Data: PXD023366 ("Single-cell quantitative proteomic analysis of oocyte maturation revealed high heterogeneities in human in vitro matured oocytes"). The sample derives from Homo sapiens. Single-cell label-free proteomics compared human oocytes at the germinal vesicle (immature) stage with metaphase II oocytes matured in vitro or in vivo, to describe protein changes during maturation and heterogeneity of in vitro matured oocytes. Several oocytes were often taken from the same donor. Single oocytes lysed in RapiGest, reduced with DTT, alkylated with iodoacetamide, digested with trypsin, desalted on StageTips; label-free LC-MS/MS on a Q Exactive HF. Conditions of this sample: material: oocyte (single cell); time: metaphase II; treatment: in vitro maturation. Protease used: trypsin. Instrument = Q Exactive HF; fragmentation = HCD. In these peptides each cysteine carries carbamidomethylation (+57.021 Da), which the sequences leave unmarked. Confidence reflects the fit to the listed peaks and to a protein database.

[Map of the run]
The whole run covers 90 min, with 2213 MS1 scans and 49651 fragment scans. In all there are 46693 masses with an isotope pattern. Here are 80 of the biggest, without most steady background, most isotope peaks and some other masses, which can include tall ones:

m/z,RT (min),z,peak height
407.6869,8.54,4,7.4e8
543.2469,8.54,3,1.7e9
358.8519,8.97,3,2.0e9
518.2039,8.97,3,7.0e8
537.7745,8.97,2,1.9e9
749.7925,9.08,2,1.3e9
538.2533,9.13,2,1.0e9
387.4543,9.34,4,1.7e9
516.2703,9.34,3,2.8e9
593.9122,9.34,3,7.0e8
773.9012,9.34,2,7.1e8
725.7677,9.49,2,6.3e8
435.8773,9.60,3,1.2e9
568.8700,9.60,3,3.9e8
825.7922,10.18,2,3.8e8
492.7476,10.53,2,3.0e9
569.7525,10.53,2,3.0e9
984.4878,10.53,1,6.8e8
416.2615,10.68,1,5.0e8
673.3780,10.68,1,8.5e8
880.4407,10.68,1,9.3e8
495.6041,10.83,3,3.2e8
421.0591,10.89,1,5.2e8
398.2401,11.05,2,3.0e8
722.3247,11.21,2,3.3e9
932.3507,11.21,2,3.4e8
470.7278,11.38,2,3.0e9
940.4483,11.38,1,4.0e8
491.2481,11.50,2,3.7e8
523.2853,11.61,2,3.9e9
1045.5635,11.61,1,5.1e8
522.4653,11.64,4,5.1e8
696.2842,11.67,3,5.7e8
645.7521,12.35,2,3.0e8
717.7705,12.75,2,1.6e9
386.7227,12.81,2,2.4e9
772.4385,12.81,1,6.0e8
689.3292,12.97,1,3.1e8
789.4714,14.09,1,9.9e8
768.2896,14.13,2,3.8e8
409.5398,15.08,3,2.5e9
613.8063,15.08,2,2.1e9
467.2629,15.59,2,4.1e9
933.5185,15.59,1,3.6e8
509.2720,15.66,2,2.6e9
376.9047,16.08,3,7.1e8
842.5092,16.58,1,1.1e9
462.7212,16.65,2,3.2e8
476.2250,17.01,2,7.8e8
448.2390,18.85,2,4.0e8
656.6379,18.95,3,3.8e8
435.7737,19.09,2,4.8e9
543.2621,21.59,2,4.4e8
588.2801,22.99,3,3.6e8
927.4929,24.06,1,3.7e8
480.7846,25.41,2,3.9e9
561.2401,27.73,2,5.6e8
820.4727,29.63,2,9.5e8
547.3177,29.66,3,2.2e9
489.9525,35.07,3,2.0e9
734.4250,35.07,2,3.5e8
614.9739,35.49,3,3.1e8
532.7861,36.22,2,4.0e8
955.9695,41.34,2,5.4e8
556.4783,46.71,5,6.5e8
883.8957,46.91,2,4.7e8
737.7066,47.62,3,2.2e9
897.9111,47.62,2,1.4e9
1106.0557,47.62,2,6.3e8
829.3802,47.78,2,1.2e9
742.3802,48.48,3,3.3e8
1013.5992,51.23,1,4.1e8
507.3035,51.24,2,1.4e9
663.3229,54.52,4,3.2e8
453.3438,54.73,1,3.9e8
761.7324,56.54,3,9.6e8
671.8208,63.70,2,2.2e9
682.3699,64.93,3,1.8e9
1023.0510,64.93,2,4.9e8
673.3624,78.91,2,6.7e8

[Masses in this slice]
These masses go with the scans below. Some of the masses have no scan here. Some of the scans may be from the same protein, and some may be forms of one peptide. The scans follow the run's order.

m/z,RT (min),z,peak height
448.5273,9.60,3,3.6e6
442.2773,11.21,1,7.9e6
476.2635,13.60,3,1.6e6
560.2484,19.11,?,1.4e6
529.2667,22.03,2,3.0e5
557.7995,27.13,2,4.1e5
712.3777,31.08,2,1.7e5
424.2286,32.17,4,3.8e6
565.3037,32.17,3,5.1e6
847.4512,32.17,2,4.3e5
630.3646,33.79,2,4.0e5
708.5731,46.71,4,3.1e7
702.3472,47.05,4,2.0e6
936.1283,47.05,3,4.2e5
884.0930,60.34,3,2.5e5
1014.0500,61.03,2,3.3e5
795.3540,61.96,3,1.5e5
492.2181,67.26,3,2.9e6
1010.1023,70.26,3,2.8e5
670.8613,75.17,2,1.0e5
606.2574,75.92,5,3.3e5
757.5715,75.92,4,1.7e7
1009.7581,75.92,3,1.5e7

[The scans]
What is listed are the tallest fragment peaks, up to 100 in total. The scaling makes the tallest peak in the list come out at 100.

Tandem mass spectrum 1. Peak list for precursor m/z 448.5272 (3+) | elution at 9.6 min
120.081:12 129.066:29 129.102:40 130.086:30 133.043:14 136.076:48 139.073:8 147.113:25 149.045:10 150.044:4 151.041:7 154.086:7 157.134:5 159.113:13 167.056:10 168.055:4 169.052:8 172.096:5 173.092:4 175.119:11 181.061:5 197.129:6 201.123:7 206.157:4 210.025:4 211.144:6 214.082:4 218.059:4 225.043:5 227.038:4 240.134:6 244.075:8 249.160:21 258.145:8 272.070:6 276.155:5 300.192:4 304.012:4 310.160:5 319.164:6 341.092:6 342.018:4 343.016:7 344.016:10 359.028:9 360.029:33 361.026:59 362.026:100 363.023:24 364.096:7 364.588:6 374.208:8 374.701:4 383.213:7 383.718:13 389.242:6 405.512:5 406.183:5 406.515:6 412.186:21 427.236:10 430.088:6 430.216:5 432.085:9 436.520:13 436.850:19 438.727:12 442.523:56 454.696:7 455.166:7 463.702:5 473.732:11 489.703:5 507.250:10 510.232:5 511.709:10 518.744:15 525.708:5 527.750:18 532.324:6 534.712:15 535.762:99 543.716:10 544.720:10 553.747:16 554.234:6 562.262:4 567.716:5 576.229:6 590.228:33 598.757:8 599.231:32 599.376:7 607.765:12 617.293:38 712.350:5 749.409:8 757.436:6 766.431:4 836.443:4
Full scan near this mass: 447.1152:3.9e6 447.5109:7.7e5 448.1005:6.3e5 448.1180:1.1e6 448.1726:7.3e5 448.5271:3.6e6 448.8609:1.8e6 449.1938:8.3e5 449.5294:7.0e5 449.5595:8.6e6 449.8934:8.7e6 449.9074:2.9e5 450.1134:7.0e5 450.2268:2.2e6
Top candidate: ECCEKPLLEK with a calcium ion in place of two protons (+37.947 Da) (unlocalised)
How sure: 0.90
Other candidates: -
From: Albumin (ALB, P02768)
Peak assignments: 147.11: y1; 276.16: y2; 389.24: y3; 599.38: y5; 300.19: y5^2; 527.75: y8^2; 607.77: y9^2; 405.51: y9^3; 534.71: b8^2; 599.23: b9^2; 129.10: y1-18; 130.09: y1-17; 258.15: y2-18; 438.73: y7-18^2; 518.74: y8-18^2; 598.76: y9-18^2; 272.07: b2-18; 364.10: b5-18^2; 364.59: b5-17^2; 525.71: b8-18^2; 590.23: b9-18^2; 442.52: precursor-18^3; 133.04: imm(C(cam))

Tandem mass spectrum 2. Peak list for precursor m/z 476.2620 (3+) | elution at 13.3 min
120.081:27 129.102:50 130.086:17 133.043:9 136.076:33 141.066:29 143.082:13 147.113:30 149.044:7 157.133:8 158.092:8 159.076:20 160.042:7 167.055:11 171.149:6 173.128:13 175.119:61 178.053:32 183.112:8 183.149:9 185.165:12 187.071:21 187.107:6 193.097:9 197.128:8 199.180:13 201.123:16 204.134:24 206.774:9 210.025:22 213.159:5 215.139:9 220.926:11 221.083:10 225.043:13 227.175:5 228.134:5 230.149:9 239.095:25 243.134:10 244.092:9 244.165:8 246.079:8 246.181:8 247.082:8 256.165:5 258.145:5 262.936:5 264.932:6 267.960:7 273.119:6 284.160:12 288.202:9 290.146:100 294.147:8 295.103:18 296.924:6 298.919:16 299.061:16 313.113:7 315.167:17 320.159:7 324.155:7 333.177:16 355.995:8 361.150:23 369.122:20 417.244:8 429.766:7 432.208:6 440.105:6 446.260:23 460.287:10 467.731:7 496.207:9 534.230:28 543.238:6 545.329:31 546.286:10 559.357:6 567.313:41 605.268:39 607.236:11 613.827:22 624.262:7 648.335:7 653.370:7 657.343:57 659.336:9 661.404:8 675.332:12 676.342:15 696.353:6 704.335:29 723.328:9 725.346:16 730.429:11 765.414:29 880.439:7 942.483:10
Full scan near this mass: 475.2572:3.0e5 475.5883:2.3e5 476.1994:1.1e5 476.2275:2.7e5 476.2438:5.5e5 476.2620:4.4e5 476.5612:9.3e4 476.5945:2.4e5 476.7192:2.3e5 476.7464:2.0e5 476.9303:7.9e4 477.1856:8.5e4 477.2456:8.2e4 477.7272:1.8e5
Top candidate: LSQRPAVEELER
How sure: 0.99
Other candidates: -
From: Phosphatase and actin regulator 3 (PHACTR3, Q96KR7)
Peak assignments: 175.12: y1; 417.24: y3; 546.29: y4; 675.33: y5; 942.48: y8; 613.83: y10^2; 657.34: y11^2; 201.12: b2; 653.37: b6; 158.09: y1-17; 648.34: y11-18^2; 183.11: b2-18; 173.13: a2

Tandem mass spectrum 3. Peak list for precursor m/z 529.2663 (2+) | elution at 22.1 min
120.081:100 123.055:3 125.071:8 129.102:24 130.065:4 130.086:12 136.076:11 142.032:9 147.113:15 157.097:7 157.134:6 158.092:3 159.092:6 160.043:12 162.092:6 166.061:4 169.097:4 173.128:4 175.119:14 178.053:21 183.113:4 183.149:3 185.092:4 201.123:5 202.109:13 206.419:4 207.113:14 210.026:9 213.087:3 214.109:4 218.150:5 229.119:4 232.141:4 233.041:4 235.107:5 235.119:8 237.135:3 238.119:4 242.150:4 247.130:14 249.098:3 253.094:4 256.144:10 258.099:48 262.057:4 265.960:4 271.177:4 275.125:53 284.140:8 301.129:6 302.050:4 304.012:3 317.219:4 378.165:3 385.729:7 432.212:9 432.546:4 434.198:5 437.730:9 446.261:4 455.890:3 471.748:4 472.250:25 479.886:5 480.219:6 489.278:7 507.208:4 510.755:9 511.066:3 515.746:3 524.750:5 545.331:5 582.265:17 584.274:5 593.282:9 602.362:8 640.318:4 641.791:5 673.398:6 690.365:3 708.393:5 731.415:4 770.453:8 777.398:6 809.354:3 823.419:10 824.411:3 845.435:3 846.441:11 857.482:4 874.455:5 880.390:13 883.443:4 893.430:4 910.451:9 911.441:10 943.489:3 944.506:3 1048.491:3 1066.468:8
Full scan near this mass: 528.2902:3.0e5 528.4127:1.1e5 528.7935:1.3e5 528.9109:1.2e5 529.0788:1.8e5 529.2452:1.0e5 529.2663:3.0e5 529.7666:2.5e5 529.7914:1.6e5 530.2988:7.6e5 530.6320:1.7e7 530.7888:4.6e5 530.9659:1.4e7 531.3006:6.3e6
Top candidate: FSDYVEVAK
How sure: 0.99
Other candidates: -
From: Phosphatase and actin regulator 3 (PHACTR3, Q96KR7)
Peak assignments: 147.11: y1; 218.15: y2; 317.22: y3; 446.26: y4; 545.33: y5; 708.39: y6; 823.42: y7; 910.45: y8; 235.11: b2; 129.10: y1-18; 130.09: y1-17; 201.12: y2-17; 893.43: y8-17; 207.11: a2; 378.17: internal DYV; 507.21: internal DYVE; 120.08: imm(F); 136.08: imm(Y)

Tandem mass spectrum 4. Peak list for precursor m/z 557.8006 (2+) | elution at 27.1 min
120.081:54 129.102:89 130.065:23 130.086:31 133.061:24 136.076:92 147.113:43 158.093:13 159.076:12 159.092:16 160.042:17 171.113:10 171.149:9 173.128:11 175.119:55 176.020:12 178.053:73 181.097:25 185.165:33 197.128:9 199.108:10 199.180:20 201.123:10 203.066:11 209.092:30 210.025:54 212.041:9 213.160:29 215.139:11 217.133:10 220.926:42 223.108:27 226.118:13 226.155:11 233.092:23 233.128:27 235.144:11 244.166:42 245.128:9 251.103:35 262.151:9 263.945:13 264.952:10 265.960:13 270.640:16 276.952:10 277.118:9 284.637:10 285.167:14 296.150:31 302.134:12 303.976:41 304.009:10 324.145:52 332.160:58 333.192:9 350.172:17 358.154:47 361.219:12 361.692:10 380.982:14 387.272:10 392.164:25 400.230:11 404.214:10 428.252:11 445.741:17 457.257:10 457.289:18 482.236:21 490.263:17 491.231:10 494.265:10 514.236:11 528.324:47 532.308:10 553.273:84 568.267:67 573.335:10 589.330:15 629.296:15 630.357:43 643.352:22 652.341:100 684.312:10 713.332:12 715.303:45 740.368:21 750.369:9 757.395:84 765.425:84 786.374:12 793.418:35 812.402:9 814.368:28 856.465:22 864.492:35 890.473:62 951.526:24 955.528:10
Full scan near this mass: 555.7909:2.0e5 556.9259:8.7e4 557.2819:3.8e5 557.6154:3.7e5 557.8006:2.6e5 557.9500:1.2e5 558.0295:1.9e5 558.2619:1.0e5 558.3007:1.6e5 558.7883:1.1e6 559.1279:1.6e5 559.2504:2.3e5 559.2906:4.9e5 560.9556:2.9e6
Top candidate: YSVLVASGYR
How sure: 0.99
Other candidates: -
From: Glycoprotein hormone alpha-2 (GPHA2, Q96T91)
Peak assignments: 175.12: y1; 482.24: y4; 553.27: y5; 652.34: y6; 765.43: y7; 864.49: y8; 951.53: y9; 251.10: b2; 350.17: b3; 158.09: y1-17; 233.09: b2-18; 332.16: b3-18; 223.11: a2; 136.08: imm(Y)

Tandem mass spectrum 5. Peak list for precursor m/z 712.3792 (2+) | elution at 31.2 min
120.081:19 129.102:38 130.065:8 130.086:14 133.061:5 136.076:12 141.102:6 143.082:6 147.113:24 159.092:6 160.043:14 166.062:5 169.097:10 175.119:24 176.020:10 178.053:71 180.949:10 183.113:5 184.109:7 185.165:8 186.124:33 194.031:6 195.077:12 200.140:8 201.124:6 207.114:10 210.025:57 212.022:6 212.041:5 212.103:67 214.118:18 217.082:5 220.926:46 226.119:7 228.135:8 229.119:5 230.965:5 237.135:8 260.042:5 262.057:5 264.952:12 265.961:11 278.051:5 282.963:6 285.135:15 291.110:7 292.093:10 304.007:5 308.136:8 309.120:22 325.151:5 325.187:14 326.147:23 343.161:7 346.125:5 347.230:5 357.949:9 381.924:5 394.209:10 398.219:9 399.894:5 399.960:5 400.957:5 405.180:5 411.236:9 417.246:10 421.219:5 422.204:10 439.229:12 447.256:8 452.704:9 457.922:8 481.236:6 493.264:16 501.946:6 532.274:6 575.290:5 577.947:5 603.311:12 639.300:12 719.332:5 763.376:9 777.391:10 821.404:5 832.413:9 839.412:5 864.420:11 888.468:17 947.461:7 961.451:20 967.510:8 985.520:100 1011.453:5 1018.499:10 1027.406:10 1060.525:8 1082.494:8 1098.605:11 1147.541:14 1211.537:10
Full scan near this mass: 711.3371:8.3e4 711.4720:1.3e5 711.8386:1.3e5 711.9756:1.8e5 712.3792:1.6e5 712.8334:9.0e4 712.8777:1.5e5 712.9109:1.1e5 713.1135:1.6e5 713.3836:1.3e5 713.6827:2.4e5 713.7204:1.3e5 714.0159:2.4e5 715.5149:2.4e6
Top candidate: NPNLPPETVDSLK
How sure: 0.99
Other candidates: -
From: Apolipoprotein D (APOD, P05090)
Peak assignments: 147.11: y1; 347.23: y3; 888.47: y8; 985.52: y9; 493.26: y9^2; 1098.61: y10; 212.10: b2; 326.15: b3; 439.23: b4; 129.10: y1-18; 130.09: y1-17; 967.51: y9-18; 195.08: b2-17; 308.14: b3-18; 309.12: b3-17; 421.22: b4-18; 422.20: b4-17; 184.11: a2; 411.24: a4; 325.19: internal PNL; 639.30: internal PPETVD
Probably mixed in: NVEAM[Oxidation]NFADIER/2 at m/z 712.83, with 175.12: y1; 214.12: b2; 343.16: b3; 417.25: y3; 532.27: y4; 603.31: y5; 864.42: y7; 1011.45: y8; 1082.49: y9; 1211.54: y10

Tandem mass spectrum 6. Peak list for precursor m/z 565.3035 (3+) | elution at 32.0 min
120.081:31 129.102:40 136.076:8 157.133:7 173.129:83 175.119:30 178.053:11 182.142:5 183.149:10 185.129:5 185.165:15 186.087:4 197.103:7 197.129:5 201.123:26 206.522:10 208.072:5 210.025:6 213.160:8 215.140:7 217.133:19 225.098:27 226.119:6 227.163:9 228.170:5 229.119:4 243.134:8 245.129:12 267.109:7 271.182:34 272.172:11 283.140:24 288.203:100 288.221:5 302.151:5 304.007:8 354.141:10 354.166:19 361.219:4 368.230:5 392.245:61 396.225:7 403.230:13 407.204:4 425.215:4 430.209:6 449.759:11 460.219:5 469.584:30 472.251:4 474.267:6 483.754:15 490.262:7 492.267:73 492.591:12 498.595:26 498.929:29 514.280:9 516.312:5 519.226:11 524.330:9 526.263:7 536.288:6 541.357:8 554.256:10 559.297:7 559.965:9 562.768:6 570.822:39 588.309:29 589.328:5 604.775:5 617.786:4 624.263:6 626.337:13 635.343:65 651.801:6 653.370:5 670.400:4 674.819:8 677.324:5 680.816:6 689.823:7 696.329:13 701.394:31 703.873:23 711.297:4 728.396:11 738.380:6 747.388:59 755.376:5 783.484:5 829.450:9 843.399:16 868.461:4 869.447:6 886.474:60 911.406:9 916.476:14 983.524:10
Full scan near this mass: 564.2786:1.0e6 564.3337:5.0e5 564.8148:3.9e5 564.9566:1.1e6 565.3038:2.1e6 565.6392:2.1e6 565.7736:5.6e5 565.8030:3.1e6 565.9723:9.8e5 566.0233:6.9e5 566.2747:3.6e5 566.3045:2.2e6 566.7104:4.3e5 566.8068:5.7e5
Top candidate: SLSHELEDLEIRPR
How sure: 0.99
Other candidates: -
From: Oocyte-secreted protein 4A (OOSP4A, A0A2R8YFL7)
Peak assignments: 175.12: y1; 272.17: y2; 541.36: y4; 271.18: y4^2; 670.40: y5; 783.48: y6; 392.25: y6^2; 449.76: y7^2; 514.28: y8^2; 570.82: y9^2; 635.34: y10^2; 703.87: y11^2; 469.58: y11^3; 747.39: y12^2; 498.60: y12^3; 536.29: y13^3; 201.12: b2; 425.22: b4; 554.26: b5; 911.41: b8; 524.33: y4-17; 653.37: y5-17; 626.34: y10-18^2; 738.38: y12-18^2; 407.20: b4-18; 173.13: a2; 526.26: a5; 559.30: precursor-18^3; 354.14: internal SHE; 498.93: y12^3 13C
Probably mixed in: FPGQLNADLR/2 at m/z 565.80, with 245.13: b2; 288.20: y2; 302.15: b3; 403.23: y3; 430.21: b4; 474.27: y4; 588.31: y5; 701.39: y6; 829.45: y7; 843.40: b8; 886.47: y8; 983.52: y9

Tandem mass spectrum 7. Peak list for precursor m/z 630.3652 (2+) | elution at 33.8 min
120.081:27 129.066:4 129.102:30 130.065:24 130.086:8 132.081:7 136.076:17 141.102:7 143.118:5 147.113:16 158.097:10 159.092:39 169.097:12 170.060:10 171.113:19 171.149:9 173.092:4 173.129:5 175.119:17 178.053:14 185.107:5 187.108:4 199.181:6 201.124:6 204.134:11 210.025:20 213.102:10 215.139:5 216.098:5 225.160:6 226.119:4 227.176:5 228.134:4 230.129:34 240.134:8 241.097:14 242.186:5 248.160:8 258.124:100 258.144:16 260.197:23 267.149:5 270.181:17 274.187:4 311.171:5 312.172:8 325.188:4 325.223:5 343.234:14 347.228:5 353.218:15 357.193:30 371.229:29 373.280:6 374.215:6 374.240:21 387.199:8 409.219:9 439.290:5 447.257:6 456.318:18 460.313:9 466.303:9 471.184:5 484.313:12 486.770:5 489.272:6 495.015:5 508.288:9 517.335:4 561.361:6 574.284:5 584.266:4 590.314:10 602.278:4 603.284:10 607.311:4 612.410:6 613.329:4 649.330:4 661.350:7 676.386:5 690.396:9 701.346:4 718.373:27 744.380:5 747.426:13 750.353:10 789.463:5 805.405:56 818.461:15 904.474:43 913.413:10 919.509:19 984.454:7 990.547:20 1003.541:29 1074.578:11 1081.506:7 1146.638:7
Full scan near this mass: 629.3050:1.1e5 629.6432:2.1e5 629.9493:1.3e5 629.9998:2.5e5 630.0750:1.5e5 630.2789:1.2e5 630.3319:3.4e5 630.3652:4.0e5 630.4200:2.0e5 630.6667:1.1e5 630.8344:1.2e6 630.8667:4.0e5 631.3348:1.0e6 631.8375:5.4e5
Top candidate: IGVATAADTLVTK
How sure: 0.99
Other candidates: -
From: Palmitoyl-protein thioesterase ABHD10, mitochondrial (ABHD10, Q9NUJ1)
Peak assignments: 147.11: y1; 248.16: y2; 347.23: y3; 460.31: y4; 561.36: y5; 676.39: y6; 747.43: y7; 374.22: y7^2; 818.46: y8; 919.51: y9; 990.55: y10; 1146.64: y12; 171.11: b2; 270.18: b3; 129.10: y1-18; 130.09: y1-17; 486.77: y10-18^2; 143.12: a2; 242.19: a3

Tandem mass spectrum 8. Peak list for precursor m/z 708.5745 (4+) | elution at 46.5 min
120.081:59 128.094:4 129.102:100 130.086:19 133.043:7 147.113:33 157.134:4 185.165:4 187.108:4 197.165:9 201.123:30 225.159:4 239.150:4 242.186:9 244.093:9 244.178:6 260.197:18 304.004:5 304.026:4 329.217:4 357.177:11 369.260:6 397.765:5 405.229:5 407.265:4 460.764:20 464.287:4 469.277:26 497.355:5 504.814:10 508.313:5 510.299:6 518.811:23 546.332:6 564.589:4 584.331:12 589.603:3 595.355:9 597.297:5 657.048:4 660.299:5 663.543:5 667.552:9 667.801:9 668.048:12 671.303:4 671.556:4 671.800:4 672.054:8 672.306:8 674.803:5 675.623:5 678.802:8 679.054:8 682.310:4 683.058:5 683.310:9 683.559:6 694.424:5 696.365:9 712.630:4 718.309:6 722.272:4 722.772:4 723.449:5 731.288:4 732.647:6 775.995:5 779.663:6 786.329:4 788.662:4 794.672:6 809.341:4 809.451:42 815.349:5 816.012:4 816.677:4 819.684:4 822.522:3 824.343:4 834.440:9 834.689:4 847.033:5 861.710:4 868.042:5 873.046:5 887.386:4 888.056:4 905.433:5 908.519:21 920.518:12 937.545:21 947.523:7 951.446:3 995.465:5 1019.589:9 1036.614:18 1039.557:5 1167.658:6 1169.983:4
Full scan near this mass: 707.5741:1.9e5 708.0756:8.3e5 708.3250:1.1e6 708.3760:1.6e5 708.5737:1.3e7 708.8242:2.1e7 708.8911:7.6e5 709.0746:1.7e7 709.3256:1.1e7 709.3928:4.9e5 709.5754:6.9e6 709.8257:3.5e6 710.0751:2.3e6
Top candidate: LVRPEVDVMCTAFHDNEETFLKK, carrying an iron(III) ion in place of three protons (+52.911 Da) at an undetermined site
How sure: 0.40
Other candidates: -
From: Albumin (ALB, P02768), if the peptide is right
Peak assignments: 147.11: y1; 369.26: b3; 595.36: b5; 694.42: b6; 809.45: b7; 405.23: b7^2; 908.52: b8; 1039.56: b9; 129.10: y1-18; 130.09: y1-17; 185.17: a2; 671.30: internal PEVDVM; 120.08: imm(F); 133.04: imm(C(cam))

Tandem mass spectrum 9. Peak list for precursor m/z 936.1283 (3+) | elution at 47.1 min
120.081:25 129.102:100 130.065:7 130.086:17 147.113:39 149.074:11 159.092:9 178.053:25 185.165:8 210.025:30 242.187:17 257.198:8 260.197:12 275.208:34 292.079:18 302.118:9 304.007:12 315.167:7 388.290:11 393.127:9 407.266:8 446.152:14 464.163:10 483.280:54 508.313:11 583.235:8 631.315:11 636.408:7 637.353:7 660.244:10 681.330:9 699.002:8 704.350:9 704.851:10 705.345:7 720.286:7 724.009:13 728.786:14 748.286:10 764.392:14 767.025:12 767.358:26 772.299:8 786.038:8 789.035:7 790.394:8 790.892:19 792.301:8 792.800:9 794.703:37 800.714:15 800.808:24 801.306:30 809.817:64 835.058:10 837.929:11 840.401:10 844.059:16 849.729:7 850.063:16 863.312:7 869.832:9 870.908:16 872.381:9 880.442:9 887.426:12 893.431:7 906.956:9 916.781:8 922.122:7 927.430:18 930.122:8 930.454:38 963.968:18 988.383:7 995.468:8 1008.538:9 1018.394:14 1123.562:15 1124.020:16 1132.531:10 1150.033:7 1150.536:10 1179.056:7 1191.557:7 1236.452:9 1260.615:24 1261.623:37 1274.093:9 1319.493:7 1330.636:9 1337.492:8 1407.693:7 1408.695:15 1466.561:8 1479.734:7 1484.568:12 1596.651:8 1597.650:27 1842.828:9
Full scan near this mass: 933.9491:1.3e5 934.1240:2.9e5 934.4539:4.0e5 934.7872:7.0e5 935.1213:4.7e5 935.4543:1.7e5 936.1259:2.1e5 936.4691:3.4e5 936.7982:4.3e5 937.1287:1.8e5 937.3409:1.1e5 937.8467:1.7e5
Top candidate: RLVRPEVDVMCTAFHDNEETFLK
How sure: 0.90
Other candidates: -
From: Albumin (ALB, P02768)
Peak assignments: 147.11: y1; 260.20: y2; 407.27: y3; 508.31: y4; 637.35: y5; 880.44: y7; 995.47: y8; 1132.53: y9; 483.28: b8^2; 764.39: b13^2; 837.93: b14^2; 963.97: b16^2; 1150.03: b19^2; 1274.09: b21^2; 1330.64: b22^2; 129.10: y1-18; 130.09: y1-17; 242.19: y2-18; 1191.56: b20-18^2; 930.12: precursor-18^3; 930.45: precursor-17^3; 393.13: internal MCT; 464.16: internal MCTA; 120.08: imm(F); 1150.54: b19^2 13C

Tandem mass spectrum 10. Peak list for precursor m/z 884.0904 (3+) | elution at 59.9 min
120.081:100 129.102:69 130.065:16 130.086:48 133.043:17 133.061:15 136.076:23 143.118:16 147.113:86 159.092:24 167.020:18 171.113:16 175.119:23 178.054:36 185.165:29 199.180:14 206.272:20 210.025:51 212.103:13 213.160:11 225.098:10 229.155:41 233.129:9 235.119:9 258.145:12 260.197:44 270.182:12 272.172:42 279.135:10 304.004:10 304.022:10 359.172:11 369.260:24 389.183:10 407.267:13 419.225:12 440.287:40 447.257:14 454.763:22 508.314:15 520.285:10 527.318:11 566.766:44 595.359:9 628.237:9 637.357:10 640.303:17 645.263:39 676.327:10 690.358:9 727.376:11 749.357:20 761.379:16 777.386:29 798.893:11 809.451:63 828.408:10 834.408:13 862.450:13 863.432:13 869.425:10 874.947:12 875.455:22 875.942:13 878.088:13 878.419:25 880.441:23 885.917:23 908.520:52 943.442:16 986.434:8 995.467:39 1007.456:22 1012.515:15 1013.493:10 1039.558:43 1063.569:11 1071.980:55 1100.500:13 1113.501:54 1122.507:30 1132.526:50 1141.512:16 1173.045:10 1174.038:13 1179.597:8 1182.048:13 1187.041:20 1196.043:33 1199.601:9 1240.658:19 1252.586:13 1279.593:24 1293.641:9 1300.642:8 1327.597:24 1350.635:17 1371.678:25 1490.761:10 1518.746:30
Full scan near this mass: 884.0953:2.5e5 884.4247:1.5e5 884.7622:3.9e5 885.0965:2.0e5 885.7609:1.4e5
Against scan 9, the neutral mass is about 156.11 Da lighter. Recurring here: that scan's y1, y2, y3, y4, y5, y7, y8 and y9. Shifted by that mass, divided by the ion's charge: scan 9's b16^2 to 885.92 (b15^2 here), b19^2 to 1071.98 (b18^2 here), b21^2 to 1196.04 (b20^2 here), b22^2 to 1252.59 (b21^2 here).
Top candidate: LVRPEVDVMCTAFHDNEETFLK
How sure: 0.99
Other candidates: -
From: Albumin (ALB, P02768)
Peak assignments: 147.11: y1; 260.20: y2; 407.27: y3; 508.31: y4; 637.36: y5; 880.44: y7; 995.47: y8; 1132.53: y9; 566.77: y9^2; 1279.59: y10; 640.30: y10^2; 1350.64: y11; 1141.51: y19^2; 213.16: b2; 369.26: b3; 595.36: b5; 809.45: b7; 908.52: b8; 454.76: b8^2; 1039.56: b9; 520.29: b9^2; 1199.60: b10; 1300.64: b11; 1371.68: b12; 1518.75: b13; 828.41: b14^2; 885.92: b15^2; 1007.46: b17^2; 1071.98: b18^2; 1122.51: b19^2; 1196.04: b20^2; 1252.59: b21^2; 129.10: y1-18; 130.09: y1-17; 1113.50: b19-18^2; 1187.04: b20-18^2; 185.17: a2; 878.09: precursor-18^3; 878.42: precursor-17^3; 120.08: imm(F); 133.04: imm(C(cam))

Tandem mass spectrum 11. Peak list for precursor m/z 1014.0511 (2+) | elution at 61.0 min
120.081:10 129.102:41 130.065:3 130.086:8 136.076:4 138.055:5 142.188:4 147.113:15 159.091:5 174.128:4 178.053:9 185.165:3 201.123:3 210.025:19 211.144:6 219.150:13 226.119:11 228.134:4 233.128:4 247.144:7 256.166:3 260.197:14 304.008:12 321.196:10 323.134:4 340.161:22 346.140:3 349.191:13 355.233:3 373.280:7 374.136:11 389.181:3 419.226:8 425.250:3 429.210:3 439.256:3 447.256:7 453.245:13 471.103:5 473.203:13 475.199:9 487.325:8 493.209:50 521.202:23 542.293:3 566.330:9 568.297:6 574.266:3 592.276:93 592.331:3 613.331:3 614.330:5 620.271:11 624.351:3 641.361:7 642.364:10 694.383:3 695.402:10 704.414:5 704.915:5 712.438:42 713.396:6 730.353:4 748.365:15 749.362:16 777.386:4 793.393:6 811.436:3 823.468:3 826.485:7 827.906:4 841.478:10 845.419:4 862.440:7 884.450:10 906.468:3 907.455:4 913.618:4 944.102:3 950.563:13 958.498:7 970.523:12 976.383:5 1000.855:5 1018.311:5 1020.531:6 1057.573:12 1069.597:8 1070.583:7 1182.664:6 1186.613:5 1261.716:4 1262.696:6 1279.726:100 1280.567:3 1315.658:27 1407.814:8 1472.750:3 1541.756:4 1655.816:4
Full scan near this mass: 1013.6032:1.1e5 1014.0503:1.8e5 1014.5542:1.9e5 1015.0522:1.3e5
Top candidate: VFD[Dehydrated]EFKPLVEEPQNLIK
How sure: 0.50
Other candidates: VFDE[Dehydrated]FKPLVEEPQNLIK (prob. 0.35)
The peaks do not settle the modification site.
From: Albumin (ALB, P02768)
Peak assignments (first sequence): 147.11: y1; 260.20: y2; 373.28: y3; 487.33: y4; 712.44: y6; 841.48: y7; 970.52: y8; 1069.60: y9; 1182.66: y10; 1279.73: y11; 1407.81: y12; 704.41: y12^2; 247.14: b2; 473.20: b4; 620.27: b5; 748.37: b6; 845.42: b7; 958.50: b8; 1057.57: b9; 1186.61: b10; 1315.66: b11; 827.91: b14^2; 884.45: b15^2; 129.10: y1-18; 130.09: y1-17; 695.40: y6-17; 823.47: y7-18; 1261.72: y11-18; 1262.70: y11-17; 730.35: b6-18; 219.15: a2; 592.28: a5; 211.14: internal PL; 226.12: internal PQ; 228.13: internal NL; 340.16: internal PQN; 374.14: internal FD[Dehydrated]E; 439.26: internal PLVE; 453.25: internal PQNL; 521.20: internal FD[Dehydrated]EF; 566.33: internal PQNLI; 568.30: internal PLVEE; 120.08: imm(F); 704.92: y12^2 13C

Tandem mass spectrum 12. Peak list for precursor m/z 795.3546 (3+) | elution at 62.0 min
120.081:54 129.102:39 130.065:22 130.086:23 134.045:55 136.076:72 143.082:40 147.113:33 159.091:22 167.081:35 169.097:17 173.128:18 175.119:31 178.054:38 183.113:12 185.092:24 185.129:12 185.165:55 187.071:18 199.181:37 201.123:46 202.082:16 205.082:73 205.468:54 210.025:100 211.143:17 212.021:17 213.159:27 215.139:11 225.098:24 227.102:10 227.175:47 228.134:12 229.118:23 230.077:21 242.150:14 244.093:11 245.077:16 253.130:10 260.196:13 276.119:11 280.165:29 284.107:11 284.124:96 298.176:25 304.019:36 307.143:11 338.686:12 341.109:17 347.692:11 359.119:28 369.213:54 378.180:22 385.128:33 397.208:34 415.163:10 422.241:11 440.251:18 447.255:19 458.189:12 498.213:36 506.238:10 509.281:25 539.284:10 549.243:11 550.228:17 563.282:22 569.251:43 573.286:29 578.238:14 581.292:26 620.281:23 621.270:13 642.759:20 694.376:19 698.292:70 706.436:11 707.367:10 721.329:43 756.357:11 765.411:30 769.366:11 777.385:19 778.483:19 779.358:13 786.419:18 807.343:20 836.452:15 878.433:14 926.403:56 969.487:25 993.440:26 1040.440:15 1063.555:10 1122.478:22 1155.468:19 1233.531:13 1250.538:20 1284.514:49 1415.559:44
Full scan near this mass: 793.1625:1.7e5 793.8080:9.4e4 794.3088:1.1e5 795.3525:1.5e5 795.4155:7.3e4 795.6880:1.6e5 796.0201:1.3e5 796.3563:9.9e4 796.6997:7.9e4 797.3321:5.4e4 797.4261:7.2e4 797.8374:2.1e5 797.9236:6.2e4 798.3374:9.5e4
Top candidate: SHCIAEVENDEMPADLPSLAAD
How sure: 0.99
Other candidates: -
From: Albumin (ALB, P02768)
Peak assignments: 134.05: y1; 205.08: y2; 276.12: y3; 573.29: y6; 969.49: y10; 225.10: b2; 385.13: b3; 498.21: b4; 569.25: b5; 698.29: b6; 926.40: b8; 1040.44: b9; 1155.47: b10; 578.24: b10^2; 1284.51: b11; 642.76: b11^2; 1415.56: b12; 187.07: y2-18; 779.36: b7-18; 280.17: internal LPS-18; 284.12: internal PAD; 298.18: internal LPS; 341.11: internal END-18; 359.12: internal END; 369.21: internal PSLA; 397.21: internal PADL; 415.16: internal MPAD; 440.25: internal PSLAA; 458.19: internal VEND; 581.29: internal PADLPS

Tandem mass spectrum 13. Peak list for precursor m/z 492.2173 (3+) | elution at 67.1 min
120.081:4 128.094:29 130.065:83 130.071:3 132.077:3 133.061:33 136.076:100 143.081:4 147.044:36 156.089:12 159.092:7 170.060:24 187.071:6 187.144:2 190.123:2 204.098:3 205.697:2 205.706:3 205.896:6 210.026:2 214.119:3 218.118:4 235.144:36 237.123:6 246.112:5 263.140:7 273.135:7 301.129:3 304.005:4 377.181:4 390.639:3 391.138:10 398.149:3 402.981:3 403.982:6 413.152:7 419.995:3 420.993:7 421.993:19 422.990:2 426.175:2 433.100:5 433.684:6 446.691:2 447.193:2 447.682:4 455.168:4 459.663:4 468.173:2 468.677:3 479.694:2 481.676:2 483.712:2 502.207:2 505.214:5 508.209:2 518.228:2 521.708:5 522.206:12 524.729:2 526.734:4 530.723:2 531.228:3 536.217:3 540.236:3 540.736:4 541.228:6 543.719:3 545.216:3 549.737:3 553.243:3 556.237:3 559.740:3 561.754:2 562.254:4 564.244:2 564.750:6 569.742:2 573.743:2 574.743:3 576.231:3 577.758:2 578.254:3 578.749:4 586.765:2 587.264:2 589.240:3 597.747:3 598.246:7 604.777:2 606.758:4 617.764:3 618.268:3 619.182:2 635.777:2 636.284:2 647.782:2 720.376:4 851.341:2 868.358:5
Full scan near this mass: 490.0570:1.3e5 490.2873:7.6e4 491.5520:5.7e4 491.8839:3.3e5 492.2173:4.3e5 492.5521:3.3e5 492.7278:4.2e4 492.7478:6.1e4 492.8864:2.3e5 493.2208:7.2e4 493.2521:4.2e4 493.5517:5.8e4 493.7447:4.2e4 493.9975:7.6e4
Top candidate: none found

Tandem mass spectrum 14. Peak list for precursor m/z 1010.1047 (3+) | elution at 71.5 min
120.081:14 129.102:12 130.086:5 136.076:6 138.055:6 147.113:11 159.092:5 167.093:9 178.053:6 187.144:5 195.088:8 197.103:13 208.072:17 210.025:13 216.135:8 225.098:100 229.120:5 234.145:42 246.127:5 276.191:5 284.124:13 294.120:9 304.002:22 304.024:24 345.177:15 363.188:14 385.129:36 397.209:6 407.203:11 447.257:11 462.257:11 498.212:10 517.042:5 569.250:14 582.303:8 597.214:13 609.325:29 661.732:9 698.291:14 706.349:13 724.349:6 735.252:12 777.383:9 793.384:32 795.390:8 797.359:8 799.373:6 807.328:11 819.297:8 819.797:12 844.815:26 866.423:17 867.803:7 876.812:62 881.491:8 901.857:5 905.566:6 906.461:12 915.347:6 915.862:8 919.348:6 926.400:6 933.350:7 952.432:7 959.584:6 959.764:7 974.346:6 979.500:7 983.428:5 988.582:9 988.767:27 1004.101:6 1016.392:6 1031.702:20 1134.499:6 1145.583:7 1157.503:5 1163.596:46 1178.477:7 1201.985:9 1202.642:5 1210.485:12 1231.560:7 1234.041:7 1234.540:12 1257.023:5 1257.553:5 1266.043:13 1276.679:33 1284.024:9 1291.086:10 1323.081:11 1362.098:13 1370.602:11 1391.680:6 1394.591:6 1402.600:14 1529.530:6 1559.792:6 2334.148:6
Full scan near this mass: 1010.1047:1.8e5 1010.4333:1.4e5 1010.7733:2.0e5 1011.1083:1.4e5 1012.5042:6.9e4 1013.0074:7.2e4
Relative to scan 12, this peptide measures about 644.25 Da heavier. Shared peaks include that scan's b2, b3, b4, b5, b6 and b8.
Top candidate: SHCIAEVENDEM[Oxidation]PADLPSLAADFVESK plus a potassium ion in place of a proton (+37.956 Da), site not determined
How sure: 0.90
Other candidates: -
From: Albumin (ALB, P02768)
Peak assignments: 147.11: y1; 234.15: y2; 363.19: y3; 462.26: y4; 609.33: y5; 724.35: y6; 795.39: y7; 866.42: y8; 979.50: y9; 1163.60: y11; 582.30: y11^2; 1276.68: y12; 1391.68: y13; 1559.79: y15; 1266.04: y23^2; 1402.60: y25^2; 225.10: b2; 385.13: b3; 498.21: b4; 569.25: b5; 698.29: b6; 797.36: b7; 926.40: b8; 597.21: b10^2; 661.73: b11^2; 735.25: b12^2; 819.30: b14^2; 876.81: b15^2; 933.35: b16^2; 1210.49: b22^2; 1284.02: b23^2; 129.10: y1-18; 130.09: y1-17; 216.14: y2-18; 345.18: y3-18; 706.35: y6-18; 777.38: y7-18; 1145.58: y11-18; 1157.50: y21-17^2; 1234.04: y23-64^2; 1257.02: y23-18^2; 1257.55: y23-17^2; 1370.60: y25-64^2; 867.80: b15-18^2; 1016.39: b18-18^2; 1201.99: b22-17^2; 197.10: a2; 988.77: precursor-64^3; 1004.10: precursor-18^3; 229.12: internal EV; 284.12: internal PAD; 397.21: internal PADL; 120.08: imm(F); 819.80: b14^2 13C; 1234.54: y23-64^2 13C

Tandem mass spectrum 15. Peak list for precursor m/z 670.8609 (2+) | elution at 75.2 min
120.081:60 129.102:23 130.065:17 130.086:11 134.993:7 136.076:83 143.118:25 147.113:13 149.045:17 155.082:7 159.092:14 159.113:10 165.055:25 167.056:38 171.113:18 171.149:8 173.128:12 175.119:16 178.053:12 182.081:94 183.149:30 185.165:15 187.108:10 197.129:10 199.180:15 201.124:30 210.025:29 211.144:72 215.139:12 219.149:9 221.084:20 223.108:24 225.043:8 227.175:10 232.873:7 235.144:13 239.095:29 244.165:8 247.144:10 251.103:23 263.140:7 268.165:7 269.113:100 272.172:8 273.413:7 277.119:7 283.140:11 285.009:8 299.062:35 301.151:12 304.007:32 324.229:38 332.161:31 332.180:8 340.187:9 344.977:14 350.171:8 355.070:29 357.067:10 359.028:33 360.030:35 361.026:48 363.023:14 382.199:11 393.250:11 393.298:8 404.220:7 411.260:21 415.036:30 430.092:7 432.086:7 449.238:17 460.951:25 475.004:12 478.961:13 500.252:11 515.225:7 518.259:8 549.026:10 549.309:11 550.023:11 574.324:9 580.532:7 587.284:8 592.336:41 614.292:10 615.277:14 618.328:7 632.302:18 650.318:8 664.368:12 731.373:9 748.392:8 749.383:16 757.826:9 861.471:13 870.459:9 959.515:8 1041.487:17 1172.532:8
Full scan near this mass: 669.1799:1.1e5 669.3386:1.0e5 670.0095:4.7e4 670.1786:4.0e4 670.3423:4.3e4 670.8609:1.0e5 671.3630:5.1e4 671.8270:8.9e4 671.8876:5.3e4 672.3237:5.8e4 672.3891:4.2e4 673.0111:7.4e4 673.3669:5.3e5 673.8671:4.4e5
Top candidate: VSYVNSVPLLSY
How sure: 0.99
Other candidates: -
From: Oocyte-secreted protein 4A (OOSP4A, A0A2R8YFL7)
Peak assignments: 182.08: y1; 269.11: y2; 382.20: y3; 592.34: y5; 187.11: b2; 350.17: b3; 449.24: b4; 650.32: b6; 749.38: b7; 959.52: b9; 251.10: y2-18; 574.32: y5-18; 332.16: b3-18; 632.30: b6-18; 731.37: b7-18; 159.11: a2; 283.14: internal VNS-18; 301.15: internal VNS; 324.23: internal PLL; 411.26: internal PLLS; 136.08: imm(Y)

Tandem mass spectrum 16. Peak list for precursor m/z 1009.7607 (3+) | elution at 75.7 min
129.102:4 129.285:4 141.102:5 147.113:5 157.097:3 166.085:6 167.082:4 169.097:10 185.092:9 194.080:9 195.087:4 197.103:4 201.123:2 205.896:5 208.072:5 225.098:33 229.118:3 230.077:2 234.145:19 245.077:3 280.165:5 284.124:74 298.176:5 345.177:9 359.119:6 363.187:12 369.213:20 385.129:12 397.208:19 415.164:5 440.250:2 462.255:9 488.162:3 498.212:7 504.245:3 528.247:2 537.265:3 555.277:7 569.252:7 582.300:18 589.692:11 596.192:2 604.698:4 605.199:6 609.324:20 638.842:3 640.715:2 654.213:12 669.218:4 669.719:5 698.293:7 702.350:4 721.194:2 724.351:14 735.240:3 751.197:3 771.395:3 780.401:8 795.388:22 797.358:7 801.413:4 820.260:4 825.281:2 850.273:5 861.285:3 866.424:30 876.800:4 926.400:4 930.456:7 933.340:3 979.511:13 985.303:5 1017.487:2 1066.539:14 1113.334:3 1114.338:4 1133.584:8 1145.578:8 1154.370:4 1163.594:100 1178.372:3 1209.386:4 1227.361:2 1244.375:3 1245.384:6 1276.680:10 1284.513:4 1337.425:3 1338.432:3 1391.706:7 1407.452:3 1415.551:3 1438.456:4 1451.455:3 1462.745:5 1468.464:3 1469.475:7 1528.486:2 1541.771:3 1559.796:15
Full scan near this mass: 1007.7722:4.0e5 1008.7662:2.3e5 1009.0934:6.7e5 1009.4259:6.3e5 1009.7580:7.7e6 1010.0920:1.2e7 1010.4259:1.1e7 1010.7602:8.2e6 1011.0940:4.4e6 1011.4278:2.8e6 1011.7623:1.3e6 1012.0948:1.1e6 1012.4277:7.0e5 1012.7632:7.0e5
Against scan 12, this peptide measures about 643.22 Da heavier. Shared peaks include scan 12's b2, b3, b4, b5, b6 and b8.
Top candidate: SHCIAEVENDEMPADLPSLAADFVESK, carrying an iron(III) ion in place of three protons (+52.911 Da) at an undetermined site
How sure: 0.90
Other candidates: -
From: Albumin (ALB, P02768)
Peak assignments: 147.11: y1; 234.15: y2; 363.19: y3; 462.26: y4; 609.32: y5; 724.35: y6; 795.39: y7; 866.42: y8; 979.51: y9; 1066.54: y10; 1163.59: y11; 582.30: y11^2; 1276.68: y12; 638.84: y12^2; 1391.71: y13; 1462.75: y14; 1559.80: y15; 780.40: y15^2; 225.10: b2; 385.13: b3; 498.21: b4; 569.25: b5; 698.29: b6; 797.36: b7; 926.40: b8; 604.70: b10^2; 1337.43: b11; 669.22: b11^2; 1468.46: b12; 129.10: y1-18; 345.18: y3-18; 1145.58: y11-18; 1541.77: y15-18; 771.40: y15-18^2; 197.10: a2; 141.10: internal PA-28; 157.10: internal PS-28; 167.08: internal PS-18; 169.10: internal PA; 185.09: internal PS; 201.12: internal SL; 229.12: internal EV; 280.17: internal LPS-18; 284.12: internal PAD; 298.18: internal LPS; 369.21: internal PSLA; 397.21: internal PADL; 415.16: internal MPAD; 440.25: internal PSLAA; 555.28: internal PSLAAD; 669.72: b11^2 13C; 1338.43: b11 13C

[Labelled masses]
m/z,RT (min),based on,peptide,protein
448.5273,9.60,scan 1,ECCEKPLLEK + a calcium ion in place of two protons (+37.947 Da) (site open),ALB
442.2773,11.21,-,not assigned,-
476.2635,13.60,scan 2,LSQRPAVEELER,PHACTR3
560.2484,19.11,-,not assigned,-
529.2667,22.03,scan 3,FSDYVEVAK,PHACTR3
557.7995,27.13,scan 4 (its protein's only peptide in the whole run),YSVLVASGYR,GPHA2 (rests on one peptide)
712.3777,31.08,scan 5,NPNLPPETVDSLK,APOD
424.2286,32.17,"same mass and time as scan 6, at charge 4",SLSHELEDLEIRPR,OOSP4A
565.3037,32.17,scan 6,SLSHELEDLEIRPR,OOSP4A
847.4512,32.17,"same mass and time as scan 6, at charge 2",SLSHELEDLEIRPR,OOSP4A
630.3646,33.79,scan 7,IGVATAADTLVTK,ABHD10
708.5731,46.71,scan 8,LVRPEVDVMCTAFHDNEETFLKK with an iron(III) ion in place of three protons (+52.911 Da) (unlocalised) (only a guess),"ALB, if the peptide is right"
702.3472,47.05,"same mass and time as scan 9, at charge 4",RLVRPEVDVMCTAFHDNEETFLK,ALB
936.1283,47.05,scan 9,RLVRPEVDVMCTAFHDNEETFLK,ALB
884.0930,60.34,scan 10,LVRPEVDVMCTAFHDNEETFLK,ALB
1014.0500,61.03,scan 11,VFD[Dehydrated]EFKPLVEEPQNLIK (site uncertain),ALB
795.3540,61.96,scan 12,SHCIAEVENDEMPADLPSLAAD,ALB
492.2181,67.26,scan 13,not assigned,-
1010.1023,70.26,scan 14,SHCIAEVENDEM[Oxidation]PADLPSLAADFVESK with a potassium ion in place of a proton (+37.956 Da); the site is not settled,ALB
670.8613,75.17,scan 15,VSYVNSVPLLSY,OOSP4A
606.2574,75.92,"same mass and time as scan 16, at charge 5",SHCIAEVENDEMPADLPSLAADFVESK with an iron(III) ion in place of three protons (+52.911 Da); the site is not settled,ALB
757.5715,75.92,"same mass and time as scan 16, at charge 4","SHCIAEVENDEMPADLPSLAADFVESK and an iron(III) ion in place of three protons (+52.911 Da), position not fixed by the fragments",ALB
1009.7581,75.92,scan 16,"SHCIAEVENDEMPADLPSLAADFVESK plus an iron(III) ion in place of three protons (+52.911 Da), site not determined",ALB

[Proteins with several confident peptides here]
- Scans 1, 9, 10, 11, 12, 14 and 16: 6 peptides of Albumin (ALB, P02768). These scans cover residues 138-160, 301-337 and 397-413 of its 609 residues. Scan 8 may belong here too.
- Scans 2 and 3: 2 peptides of Phosphatase and actin regulator 3 (PHACTR3, Q96KR7). These scans cover residues 445-456 and 501-509 of its 559 residues.
- Scans 6 and 15: 2 peptides of Oocyte-secreted protein 4A (OOSP4A, A0A2R8YFL7). These scans cover residues 143-168 of its 184 residues.